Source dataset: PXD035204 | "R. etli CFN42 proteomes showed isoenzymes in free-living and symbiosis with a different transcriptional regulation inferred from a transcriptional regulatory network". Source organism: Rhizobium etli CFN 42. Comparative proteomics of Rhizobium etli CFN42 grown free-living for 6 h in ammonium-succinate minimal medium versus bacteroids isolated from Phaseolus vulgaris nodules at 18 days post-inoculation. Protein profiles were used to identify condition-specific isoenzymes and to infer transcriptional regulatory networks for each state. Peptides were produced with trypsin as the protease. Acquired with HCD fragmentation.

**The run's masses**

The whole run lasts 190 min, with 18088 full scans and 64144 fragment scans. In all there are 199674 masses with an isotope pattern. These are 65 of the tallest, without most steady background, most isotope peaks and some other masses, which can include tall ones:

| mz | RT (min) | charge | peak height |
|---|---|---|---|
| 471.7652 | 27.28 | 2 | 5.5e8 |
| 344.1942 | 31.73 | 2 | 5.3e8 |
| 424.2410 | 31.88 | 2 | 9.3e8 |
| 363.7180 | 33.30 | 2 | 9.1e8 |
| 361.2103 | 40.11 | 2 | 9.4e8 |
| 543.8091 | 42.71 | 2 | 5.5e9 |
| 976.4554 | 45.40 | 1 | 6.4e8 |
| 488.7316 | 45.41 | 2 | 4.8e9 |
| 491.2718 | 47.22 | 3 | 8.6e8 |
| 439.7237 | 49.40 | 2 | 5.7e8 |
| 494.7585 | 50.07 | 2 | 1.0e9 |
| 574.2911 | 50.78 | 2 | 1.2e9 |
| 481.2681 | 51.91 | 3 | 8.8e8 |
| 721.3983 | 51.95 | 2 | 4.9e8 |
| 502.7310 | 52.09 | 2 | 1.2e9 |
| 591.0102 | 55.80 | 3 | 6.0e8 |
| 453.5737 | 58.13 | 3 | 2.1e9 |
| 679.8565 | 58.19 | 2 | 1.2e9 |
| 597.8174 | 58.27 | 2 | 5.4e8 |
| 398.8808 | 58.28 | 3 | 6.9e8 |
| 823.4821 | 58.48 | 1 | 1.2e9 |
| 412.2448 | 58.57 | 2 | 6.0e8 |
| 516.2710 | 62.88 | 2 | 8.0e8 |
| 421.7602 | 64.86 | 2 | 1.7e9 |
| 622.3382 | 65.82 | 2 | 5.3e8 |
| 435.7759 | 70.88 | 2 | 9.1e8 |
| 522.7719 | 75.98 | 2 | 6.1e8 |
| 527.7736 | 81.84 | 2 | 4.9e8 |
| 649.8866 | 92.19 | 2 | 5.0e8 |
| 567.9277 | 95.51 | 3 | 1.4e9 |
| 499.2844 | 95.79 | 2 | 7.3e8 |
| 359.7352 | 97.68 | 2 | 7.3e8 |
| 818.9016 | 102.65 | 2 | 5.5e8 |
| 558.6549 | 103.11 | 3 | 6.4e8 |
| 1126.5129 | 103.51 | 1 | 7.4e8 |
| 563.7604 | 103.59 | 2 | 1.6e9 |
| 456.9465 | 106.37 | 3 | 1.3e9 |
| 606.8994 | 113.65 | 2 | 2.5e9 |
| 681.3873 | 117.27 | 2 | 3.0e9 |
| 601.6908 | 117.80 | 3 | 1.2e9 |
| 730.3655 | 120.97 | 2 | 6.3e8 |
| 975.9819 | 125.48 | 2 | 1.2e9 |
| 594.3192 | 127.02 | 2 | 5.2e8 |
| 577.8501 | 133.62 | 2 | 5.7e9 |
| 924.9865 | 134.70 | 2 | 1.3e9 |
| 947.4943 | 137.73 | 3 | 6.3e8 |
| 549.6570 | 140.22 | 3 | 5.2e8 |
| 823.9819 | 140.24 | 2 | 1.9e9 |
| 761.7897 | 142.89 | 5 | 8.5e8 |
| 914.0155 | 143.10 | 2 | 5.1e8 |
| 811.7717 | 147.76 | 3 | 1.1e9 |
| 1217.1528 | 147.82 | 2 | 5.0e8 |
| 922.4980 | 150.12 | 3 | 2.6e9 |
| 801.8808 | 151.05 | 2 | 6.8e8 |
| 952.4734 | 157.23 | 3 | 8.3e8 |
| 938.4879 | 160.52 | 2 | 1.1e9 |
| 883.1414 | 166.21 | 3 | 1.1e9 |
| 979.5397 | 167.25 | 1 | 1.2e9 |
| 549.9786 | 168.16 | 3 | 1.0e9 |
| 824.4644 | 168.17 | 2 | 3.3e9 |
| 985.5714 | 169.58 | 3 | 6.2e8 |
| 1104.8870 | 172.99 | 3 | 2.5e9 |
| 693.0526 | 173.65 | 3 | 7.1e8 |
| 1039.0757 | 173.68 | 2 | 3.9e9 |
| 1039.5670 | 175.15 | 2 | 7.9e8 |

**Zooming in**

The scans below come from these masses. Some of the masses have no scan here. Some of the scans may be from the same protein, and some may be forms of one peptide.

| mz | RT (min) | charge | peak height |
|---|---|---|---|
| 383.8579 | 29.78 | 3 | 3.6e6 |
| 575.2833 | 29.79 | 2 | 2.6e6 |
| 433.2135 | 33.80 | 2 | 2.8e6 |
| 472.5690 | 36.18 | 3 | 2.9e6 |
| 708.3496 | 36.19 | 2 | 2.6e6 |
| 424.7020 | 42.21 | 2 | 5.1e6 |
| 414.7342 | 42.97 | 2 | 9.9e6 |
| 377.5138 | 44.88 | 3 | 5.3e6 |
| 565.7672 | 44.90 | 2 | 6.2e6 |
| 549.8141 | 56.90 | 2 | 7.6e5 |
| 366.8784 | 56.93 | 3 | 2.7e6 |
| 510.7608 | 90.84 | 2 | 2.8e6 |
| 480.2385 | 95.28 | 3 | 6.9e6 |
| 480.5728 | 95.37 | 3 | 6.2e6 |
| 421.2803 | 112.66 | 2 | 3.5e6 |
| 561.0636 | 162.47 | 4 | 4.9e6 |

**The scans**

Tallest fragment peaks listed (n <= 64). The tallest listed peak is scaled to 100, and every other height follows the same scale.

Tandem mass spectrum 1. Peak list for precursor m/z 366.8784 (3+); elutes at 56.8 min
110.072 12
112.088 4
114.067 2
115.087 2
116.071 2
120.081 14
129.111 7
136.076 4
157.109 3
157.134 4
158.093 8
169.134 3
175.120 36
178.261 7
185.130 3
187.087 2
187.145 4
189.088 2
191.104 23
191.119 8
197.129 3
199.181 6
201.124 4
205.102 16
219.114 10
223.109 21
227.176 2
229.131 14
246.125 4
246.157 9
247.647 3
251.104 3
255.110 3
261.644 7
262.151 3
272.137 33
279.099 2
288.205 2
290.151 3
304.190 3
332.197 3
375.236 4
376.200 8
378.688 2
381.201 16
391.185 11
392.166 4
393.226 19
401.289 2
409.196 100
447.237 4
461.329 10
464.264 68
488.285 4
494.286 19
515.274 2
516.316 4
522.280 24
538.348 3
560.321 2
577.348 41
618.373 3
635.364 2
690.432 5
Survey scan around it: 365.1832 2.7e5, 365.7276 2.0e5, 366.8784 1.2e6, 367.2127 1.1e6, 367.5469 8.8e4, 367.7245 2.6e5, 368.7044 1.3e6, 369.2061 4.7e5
Match: RDHLLAFAR, probability 99%
Protein: Maltooligosyl trehalose synthase protein (RHE_PE00008, Q2K002)
Annotated peaks: 110.07 (imm(H)), 112.09 (imm(R-NH3)), 120.08 (imm(F)), 157.11 (y1-H2O), 157.13 (internal LA-CO), 158.09 (y1-NH3), 175.12 (y1), 185.13 (internal LA), 191.12 (internal AF-CO), 199.18 (internal LL-CO), 205.10 (b3++), 219.11 (internal AF), 227.18 (internal LL), 229.13 (y2-NH3), 246.16 (y2), 255.11 (b2-NH3), 261.64 (b4++), 272.14 (b2), 290.15 (internal AFA), 332.20 (internal LAF), 376.20 (y3-NH3), 381.20 (a3), 391.19 (b3-H2O), 392.17 (b3-NH3), 393.23 (y3), 409.20 (b3), 447.24 (y4-NH3), 464.26 (y4), 494.29 (a4), 522.28 (b4), 560.32 (y5-NH3), 577.35 (y5), 635.36 (b5), 690.43 (y6)

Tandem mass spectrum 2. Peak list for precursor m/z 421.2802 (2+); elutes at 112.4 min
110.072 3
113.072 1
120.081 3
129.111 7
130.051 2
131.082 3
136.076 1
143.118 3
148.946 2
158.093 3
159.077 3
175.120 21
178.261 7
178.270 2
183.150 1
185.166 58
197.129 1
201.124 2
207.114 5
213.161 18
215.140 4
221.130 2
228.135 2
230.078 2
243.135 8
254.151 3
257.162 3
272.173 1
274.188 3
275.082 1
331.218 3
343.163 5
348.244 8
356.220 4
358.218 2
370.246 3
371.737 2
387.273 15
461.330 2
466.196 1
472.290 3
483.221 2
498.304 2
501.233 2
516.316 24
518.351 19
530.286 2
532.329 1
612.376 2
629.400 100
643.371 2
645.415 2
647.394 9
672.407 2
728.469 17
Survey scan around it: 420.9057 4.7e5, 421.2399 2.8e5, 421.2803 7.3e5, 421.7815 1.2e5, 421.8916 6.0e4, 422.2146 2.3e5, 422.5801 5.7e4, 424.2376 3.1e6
Match: LVLELVR, probability 99%
Protein: Maltooligosyl trehalose synthase protein (RHE_PE00008, Q2K002)
Annotated peaks: 158.09 (y1-NH3), 175.12 (y1), 185.17 (a2), 213.16 (b2), 215.14 (internal LE-CO), 243.14 (internal LE), 257.16 (y2-NH3), 274.19 (y2), 356.22 (internal LEL), 370.25 (y3-NH3), 387.27 (y3), 498.30 (y4-H2O), 516.32 (y4), 612.38 (y5-NH3), 629.40 (y5), 728.47 (y6)

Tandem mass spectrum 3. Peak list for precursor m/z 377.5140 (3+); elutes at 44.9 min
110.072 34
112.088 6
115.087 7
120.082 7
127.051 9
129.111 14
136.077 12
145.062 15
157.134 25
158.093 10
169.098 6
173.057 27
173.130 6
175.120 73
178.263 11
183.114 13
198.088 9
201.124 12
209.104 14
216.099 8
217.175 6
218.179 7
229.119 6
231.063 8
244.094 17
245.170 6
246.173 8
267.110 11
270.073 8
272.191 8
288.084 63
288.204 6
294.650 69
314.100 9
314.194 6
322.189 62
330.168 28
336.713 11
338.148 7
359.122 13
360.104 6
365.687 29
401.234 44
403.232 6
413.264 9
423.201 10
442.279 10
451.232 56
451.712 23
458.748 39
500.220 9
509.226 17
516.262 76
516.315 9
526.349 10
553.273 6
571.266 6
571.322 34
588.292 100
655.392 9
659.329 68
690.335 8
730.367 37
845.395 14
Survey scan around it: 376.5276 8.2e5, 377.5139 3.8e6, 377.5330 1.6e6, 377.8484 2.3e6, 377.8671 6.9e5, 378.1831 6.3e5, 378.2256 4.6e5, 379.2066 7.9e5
Match: IDGDAAHEFR, probability 99%
Protein: Maltooligosyl trehalose synthase protein (RHE_PE00008, Q2K002)
Annotated peaks: 110.07 (imm(H)), 112.09 (imm(R-NH3)), 120.08 (imm(F)), 145.06 (internal DG-CO), 158.09 (y1-NH3), 173.06 (internal DG), 175.12 (y1), 201.12 (a2), 209.10 (internal AH), 229.12 (b2), 244.09 (internal GDA), 267.11 (internal HE), 288.08 (internal DGD), 294.65 (y4++), 322.19 (y2), 330.17 (y5++), 338.15 (internal AHE), 359.12 (internal DGDA), 365.69 (y6++), 423.20 (y7++), 451.23 (y3), 451.71 (y8++), 500.22 (y9-H2O++), 509.23 (y9++), 571.27 (y4-NH3), 588.29 (y4), 659.33 (y5), 730.37 (y6), 845.40 (y7)

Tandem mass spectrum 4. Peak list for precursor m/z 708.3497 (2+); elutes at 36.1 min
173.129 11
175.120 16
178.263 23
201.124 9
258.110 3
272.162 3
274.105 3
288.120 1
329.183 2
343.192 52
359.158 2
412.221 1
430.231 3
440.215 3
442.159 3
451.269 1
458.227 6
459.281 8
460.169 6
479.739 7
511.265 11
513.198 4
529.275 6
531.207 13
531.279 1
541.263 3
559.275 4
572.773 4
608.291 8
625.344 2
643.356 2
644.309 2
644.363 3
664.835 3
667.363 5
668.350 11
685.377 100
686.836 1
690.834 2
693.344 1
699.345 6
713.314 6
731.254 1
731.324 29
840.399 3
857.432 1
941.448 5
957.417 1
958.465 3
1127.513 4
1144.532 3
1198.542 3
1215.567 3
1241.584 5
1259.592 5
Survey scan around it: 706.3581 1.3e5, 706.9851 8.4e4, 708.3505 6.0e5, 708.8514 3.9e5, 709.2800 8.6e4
Match: SLAGETGDPEAGRR, probability 99%
Protein: Maltooligosyl trehalose synthase protein (RHE_PE00008, Q2K002)
Annotated peaks: 173.13 (a2), 175.12 (y1), 201.12 (b2), 258.11 (internal AGE), 272.16 (b3), 274.11 (internal TGD), 288.12 (internal GET), 329.18 (b4), 359.16 (internal AGET), 430.23 (a5), 440.22 (b5-H2O), 458.23 (b5), 459.28 (y4), 479.74 (y9++), 511.27 (internal PEAGR), 531.28 (a6), 541.26 (b6-H2O), 559.28 (b6), 572.77 (y11++), 608.29 (y12++), 664.84 (y13++), 667.36 (y6-H2O), 668.35 (y6-NH3), 685.38 (y6), 699.35 (parent-H2O++), 713.31 (b8-H2O), 731.32 (b8), 840.40 (y8-NH3), 857.43 (y8), 941.45 (y9-NH3), 957.42 (b10), 1127.51 (y11-NH3), 1144.53 (y11), 1198.54 (y12-NH3), 1215.57 (y12), 1241.58 (b13)

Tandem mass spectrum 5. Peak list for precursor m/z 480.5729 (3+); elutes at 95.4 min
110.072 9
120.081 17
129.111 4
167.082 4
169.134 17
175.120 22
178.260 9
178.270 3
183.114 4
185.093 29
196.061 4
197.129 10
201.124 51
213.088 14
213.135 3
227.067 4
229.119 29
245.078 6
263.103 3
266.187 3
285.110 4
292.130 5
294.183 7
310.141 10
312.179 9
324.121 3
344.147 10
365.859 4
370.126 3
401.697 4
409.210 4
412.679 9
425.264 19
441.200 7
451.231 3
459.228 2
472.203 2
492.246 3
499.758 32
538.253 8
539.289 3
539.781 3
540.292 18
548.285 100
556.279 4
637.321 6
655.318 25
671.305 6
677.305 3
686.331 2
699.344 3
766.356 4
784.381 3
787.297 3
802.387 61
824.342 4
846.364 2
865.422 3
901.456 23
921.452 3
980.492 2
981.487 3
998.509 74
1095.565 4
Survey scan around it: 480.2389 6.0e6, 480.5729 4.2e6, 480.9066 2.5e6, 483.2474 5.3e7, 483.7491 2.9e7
Match: VEDPPVFDDLHR via the M+1 peak, probability 99%
Protein: Maltooligosyl trehalose synthase protein (RHE_PE00008, Q2K002)
Annotated peaks: 110.07 (imm(H)), 120.08 (imm(F)), 169.13 (internal PV-CO), 175.12 (y1), 185.09 (internal DP-CO), 197.13 (internal PV), 201.12 (a2), 213.09 (internal DP), 213.14 (y3++), 227.07 (internal ED-H2O), 229.12 (b2), 245.08 (internal ED), 263.10 (internal FD), 294.18 (internal PPV), 310.14 (internal DPP), 312.18 (y2), 344.15 (b3), 365.86 (y9+++), 401.70 (y6++), 409.21 (internal DPPV), 425.26 (y3), 441.20 (b4), 451.23 (y7++), 459.23 (internal PVFD), 499.76 (y8++), 538.25 (b5), 540.29 (y4), 548.29 (y9++), 556.28 (internal PPVFD), 637.32 (b6), 655.32 (y5), 671.31 (internal PPVFDD), 802.39 (y6), 901.46 (y7), 980.49 (y8-H2O), 981.49 (y8-NH3), 998.51 (y8), 1095.57 (y9)

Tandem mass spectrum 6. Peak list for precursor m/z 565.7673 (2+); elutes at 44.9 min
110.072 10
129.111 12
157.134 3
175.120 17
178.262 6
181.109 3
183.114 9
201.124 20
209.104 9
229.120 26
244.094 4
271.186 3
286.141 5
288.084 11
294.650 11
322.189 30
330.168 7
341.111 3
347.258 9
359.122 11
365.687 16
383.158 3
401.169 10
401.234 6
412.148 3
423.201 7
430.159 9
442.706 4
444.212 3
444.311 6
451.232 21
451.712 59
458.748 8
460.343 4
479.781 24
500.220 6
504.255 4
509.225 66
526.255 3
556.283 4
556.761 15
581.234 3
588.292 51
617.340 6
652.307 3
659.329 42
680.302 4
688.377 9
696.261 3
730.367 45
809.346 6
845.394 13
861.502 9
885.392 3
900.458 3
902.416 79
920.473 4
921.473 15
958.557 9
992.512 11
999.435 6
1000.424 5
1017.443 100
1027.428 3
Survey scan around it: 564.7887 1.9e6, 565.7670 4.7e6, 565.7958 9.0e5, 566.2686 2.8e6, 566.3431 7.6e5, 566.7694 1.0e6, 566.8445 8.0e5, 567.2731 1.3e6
The same neutral mass as scan 3, in a different charge state and at about the same time. Recurring here: that scan's y5, y5++, y6, y6++, y7, y7++, y8++ and y9++.
Match: IDGDAAHEFR, probability 99%
Protein: Maltooligosyl trehalose synthase protein (RHE_PE00008, Q2K002)
Annotated peaks: 110.07 (imm(H)), 175.12 (y1), 181.11 (internal AH-CO), 201.12 (a2), 209.10 (internal AH), 229.12 (b2), 244.09 (internal GDA), 286.14 (b3), 288.08 (internal DGD), 322.19 (y2), 330.17 (y5++), 359.12 (internal DGDA), 365.69 (y6++), 383.16 (b4-H2O), 401.17 (b4), 423.20 (y7++), 442.71 (y8-H2O++), 451.23 (y3), 451.71 (y8++), 500.22 (y9-H2O++), 509.23 (y9++), 556.76 (parent-H2O++), 588.29 (y4), 652.31 (a7), 659.33 (y5), 680.30 (b7), 730.37 (y6), 809.35 (b8), 845.39 (y7), 885.39 (y8-NH3), 902.42 (y8), 999.44 (y9-H2O), 1000.42 (y9-NH3), 1017.44 (y9)

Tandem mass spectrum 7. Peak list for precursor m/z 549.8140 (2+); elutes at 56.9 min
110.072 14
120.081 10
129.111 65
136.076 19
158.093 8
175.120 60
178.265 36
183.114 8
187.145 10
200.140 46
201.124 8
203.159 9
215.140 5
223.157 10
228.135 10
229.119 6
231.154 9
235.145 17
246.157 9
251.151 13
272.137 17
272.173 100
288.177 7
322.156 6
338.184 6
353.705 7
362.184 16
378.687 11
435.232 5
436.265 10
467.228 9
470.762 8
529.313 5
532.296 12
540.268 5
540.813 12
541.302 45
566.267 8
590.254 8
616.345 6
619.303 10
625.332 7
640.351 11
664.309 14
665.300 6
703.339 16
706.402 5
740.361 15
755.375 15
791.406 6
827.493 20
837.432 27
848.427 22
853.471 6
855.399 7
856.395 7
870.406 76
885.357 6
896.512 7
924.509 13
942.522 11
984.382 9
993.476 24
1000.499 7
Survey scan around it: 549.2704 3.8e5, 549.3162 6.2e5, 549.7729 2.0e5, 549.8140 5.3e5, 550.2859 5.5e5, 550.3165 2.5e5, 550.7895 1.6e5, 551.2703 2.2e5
Same neutral mass as scan 1, in a different charge state and at about the same time. Shared peaks include scan 1's b2, y1 and y2.
Match: RDHLLAFAR, probability 98%
Protein: Maltooligosyl trehalose synthase protein (RHE_PE00008, Q2K002)
Annotated peaks: 110.07 (imm(H)), 120.08 (imm(F)), 158.09 (y1-NH3), 175.12 (y1), 246.16 (y2), 272.14 (b2), 353.71 (b6++), 540.81 (parent-H2O++), 541.30 (parent-NH3++), 706.40 (b6), 827.49 (y7), 853.47 (b7), 896.51 (a8), 924.51 (b8), 942.52 (y8)

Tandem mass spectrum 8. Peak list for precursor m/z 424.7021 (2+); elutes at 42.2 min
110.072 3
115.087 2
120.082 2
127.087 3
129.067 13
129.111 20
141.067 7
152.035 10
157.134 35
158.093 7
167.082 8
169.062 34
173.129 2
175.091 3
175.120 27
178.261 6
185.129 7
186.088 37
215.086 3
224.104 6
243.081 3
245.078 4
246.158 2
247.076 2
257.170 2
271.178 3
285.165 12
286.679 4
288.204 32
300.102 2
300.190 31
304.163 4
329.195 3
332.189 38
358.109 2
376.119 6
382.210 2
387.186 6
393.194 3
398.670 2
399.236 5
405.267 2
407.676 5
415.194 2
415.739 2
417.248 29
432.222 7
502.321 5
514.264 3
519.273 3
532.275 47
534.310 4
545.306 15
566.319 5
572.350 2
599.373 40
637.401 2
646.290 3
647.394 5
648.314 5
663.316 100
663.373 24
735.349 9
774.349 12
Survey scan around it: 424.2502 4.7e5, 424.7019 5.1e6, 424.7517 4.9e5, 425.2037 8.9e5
Match: GQMDELR, probability 99%
Protein: Maltooligosyl trehalose synthase protein (RHE_PE00008, Q2K002)
Annotated peaks: 158.09 (a2), 169.06 (b2-NH3), 175.12 (y1), 186.09 (b2), 245.08 (internal DE), 247.08 (internal MD), 271.18 (y2-NH3), 288.20 (y2), 300.10 (b3-NH3), 358.11 (internal MDE-H2O), 376.12 (internal MDE), 387.19 (y6-H2O++), 399.24 (y3-H2O), 417.25 (y3), 514.26 (y4-H2O), 532.28 (y4), 646.29 (y5-NH3), 663.32 (y5), 774.35 (y6-NH3)

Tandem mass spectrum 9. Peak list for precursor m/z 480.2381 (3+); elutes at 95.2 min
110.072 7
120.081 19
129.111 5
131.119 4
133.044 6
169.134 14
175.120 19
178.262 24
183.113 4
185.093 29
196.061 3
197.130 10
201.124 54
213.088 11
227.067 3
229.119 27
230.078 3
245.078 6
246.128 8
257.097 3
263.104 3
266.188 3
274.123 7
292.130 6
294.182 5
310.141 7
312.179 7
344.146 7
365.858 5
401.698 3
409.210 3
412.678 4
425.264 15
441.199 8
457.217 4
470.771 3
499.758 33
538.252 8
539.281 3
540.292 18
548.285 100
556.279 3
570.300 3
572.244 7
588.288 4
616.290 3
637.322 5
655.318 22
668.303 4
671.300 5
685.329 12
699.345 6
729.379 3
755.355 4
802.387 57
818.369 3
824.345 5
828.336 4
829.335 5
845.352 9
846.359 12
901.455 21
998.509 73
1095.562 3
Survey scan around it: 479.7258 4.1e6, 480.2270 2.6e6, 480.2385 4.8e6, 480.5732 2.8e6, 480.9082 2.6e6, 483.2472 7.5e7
Match: VEDPPVFDDLHR, probability 99%
Protein: Maltooligosyl trehalose synthase protein (RHE_PE00008, Q2K002)
Annotated peaks: 110.07 (imm(H)), 120.08 (imm(F)), 169.13 (internal PV-CO), 175.12 (y1), 185.09 (internal DP-CO), 197.13 (internal PV), 201.12 (a2), 213.09 (internal DP), 227.07 (internal ED-H2O), 229.12 (b2), 245.08 (internal ED), 263.10 (internal FD), 294.18 (internal PPV), 310.14 (internal DPP), 312.18 (y2), 344.15 (b3), 365.86 (y9+++), 401.70 (y6++), 409.21 (internal DPPV), 425.26 (y3), 441.20 (b4), 499.76 (y8++), 538.25 (b5), 539.28 (y9-H2O++), 540.29 (y4), 548.29 (y9++), 556.28 (internal PPVFD), 637.32 (b6), 655.32 (y5), 802.39 (y6), 901.46 (y7), 998.51 (y8), 1095.56 (y9)

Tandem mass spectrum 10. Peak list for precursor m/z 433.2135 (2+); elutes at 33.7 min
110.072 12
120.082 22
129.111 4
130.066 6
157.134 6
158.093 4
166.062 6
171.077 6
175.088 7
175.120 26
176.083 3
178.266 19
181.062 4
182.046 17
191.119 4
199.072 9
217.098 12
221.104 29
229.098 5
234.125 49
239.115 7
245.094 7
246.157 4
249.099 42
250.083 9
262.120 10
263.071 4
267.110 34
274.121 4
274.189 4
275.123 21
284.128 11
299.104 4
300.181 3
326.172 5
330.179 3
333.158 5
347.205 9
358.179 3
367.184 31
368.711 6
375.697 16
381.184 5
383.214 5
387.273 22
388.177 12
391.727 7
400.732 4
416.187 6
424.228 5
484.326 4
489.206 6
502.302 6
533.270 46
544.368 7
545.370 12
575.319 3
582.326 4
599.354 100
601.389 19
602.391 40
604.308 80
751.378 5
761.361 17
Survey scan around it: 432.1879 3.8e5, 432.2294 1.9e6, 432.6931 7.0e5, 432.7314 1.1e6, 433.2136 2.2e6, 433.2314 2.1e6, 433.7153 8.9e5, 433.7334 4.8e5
Match: NFAGETAR, probability 99%
Protein: Maltooligosyl trehalose synthase protein (RHE_PE00008, Q2K002)
Annotated peaks: 120.08 (imm(F)), 158.09 (y1-NH3), 175.12 (y1), 234.13 (a2), 245.09 (b2-NH3), 246.16 (y2), 262.12 (b2), 330.18 (y3-NH3), 333.16 (b3), 347.21 (y3), 367.18 (y7-H2O++), 533.27 (y5), 604.31 (y6), 751.38 (y7)

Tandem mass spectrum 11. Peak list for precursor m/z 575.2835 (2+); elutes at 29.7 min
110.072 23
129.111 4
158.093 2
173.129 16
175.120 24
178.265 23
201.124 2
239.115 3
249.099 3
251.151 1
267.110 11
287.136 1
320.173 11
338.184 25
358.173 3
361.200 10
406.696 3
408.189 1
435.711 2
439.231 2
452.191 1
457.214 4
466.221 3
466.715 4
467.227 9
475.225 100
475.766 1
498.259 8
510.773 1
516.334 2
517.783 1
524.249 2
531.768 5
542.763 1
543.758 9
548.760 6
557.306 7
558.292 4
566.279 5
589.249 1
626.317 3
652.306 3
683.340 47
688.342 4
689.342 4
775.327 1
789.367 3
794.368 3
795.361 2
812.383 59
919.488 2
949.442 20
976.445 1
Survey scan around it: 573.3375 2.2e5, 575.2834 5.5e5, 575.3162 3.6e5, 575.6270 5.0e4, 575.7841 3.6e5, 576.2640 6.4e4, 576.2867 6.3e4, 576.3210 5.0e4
Match: SLHEGQHWR, probability 99%
Protein: Maltooligosyl trehalose synthase protein (RHE_PE00008, Q2K002)
Annotated peaks: 110.07 (imm(H)), 158.09 (y1-NH3), 173.13 (a2), 175.12 (y1), 201.12 (b2), 239.12 (internal HE-CO), 249.10 (internal HE-H2O), 251.15 (internal LH), 267.11 (internal HE), 320.17 (b3-H2O), 338.18 (b3), 361.20 (y2), 406.70 (y6++), 439.23 (a4), 452.19 (internal HEGQ), 466.22 (y7-H2O++), 466.72 (y7-NH3++), 467.23 (b4), 475.23 (y7++), 498.26 (y3), 524.25 (b5), 531.77 (y8++), 566.28 (parent-H2O++), 626.32 (y4), 652.31 (b6), 683.34 (y5), 789.37 (b7), 794.37 (y6-H2O), 795.36 (y6-NH3), 812.38 (y6), 949.44 (y7)

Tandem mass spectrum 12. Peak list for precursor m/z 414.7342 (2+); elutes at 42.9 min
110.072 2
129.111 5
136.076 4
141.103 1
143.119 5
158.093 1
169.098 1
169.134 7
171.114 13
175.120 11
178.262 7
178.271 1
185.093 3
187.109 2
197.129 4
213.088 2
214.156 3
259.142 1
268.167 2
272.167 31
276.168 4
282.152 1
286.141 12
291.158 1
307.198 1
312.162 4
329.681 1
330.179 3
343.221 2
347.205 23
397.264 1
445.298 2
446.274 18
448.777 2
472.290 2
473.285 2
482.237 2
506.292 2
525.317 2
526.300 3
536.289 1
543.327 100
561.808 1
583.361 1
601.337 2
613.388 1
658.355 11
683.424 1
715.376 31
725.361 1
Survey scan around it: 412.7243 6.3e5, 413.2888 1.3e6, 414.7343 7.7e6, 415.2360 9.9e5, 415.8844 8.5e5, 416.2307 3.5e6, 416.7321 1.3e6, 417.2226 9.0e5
Match: LGDPVATR, probability 99%
Protein: Maltooligosyl trehalose synthase protein (RHE_PE00008, Q2K002)
Annotated peaks: 143.12 (a2), 158.09 (y1-NH3), 169.13 (internal PV-CO), 171.11 (b2), 175.12 (y1), 185.09 (internal DP-CO), 197.13 (internal PV), 213.09 (internal DP), 259.14 (y2-NH3), 268.17 (internal PVA), 272.17 (y5++), 276.17 (y2), 286.14 (b3), 329.68 (y6++), 330.18 (y3-NH3), 347.21 (y3), 446.27 (y4), 525.32 (y5-H2O), 526.30 (y5-NH3), 543.33 (y5), 658.36 (y6), 715.38 (y7)

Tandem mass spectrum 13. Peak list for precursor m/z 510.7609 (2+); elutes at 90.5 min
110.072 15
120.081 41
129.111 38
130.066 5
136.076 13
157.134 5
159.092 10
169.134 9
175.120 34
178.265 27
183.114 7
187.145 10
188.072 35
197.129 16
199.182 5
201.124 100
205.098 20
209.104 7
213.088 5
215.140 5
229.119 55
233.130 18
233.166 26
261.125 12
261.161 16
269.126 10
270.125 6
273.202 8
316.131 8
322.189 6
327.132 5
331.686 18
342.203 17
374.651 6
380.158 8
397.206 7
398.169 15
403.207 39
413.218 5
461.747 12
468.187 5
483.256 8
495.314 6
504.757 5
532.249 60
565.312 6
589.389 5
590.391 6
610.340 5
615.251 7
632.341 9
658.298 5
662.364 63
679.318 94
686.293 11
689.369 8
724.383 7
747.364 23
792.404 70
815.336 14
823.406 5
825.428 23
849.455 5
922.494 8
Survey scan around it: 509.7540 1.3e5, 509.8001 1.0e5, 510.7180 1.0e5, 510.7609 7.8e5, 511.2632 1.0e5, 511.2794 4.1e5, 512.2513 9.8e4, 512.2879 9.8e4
Match: DILFEGGNR, probability 90%
Protein: Maltooligosyl trehalose synthase protein (RHE_PE00008, Q2K002)
Annotated peaks: 120.08 (imm(F)), 175.12 (y1), 201.12 (a2), 229.12 (b2), 233.17 (internal LF-CO), 261.16 (internal LF), 342.20 (b3), 403.21 (y4), 532.25 (y5), 679.32 (y6), 792.40 (y7)

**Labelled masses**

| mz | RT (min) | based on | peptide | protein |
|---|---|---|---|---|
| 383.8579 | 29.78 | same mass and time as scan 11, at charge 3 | SLHEGQHWR | Maltooligosyl trehalose synthase protein (Q2K002) |
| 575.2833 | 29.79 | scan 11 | SLHEGQHWR | Maltooligosyl trehalose synthase protein (Q2K002) |
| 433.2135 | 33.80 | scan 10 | NFAGETAR | Maltooligosyl trehalose synthase protein (Q2K002) |
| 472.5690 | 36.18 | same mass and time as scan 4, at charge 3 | SLAGETGDPEAGRR | Maltooligosyl trehalose synthase protein (Q2K002) |
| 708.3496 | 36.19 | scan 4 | SLAGETGDPEAGRR | Maltooligosyl trehalose synthase protein (Q2K002) |
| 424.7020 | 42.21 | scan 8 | GQMDELR | Maltooligosyl trehalose synthase protein (Q2K002) |
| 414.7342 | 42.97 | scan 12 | LGDPVATR | Maltooligosyl trehalose synthase protein (Q2K002) |
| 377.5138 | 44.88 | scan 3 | IDGDAAHEFR | Maltooligosyl trehalose synthase protein (Q2K002) |
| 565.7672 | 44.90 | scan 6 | IDGDAAHEFR | Maltooligosyl trehalose synthase protein (Q2K002) |
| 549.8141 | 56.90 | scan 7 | RDHLLAFAR | Maltooligosyl trehalose synthase protein (Q2K002) |
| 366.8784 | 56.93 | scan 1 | RDHLLAFAR | Maltooligosyl trehalose synthase protein (Q2K002) |
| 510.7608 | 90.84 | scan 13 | DILFEGGNR | Maltooligosyl trehalose synthase protein (Q2K002) |
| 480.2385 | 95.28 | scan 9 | VEDPPVFDDLHR | Maltooligosyl trehalose synthase protein (Q2K002) |
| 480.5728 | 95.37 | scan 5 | VEDPPVFDDLHR via the M+1 peak | Maltooligosyl trehalose synthase protein (Q2K002) |
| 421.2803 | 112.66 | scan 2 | LVLELVR | Maltooligosyl trehalose synthase protein (Q2K002) |
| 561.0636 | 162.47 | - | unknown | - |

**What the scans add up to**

- Scans 1, 2, 3, 4, 5, 6, 7, 8, 9, 10, 11, 12 and 13: 10 peptides of Maltooligosyl trehalose synthase protein (RHE_PE00008, Q2K002). These scans cover residues 178-185, 202-210, 229-237, 264-282, 366-379, 389-396, 472-481, 617-623 and 781-789 of its 867 residues.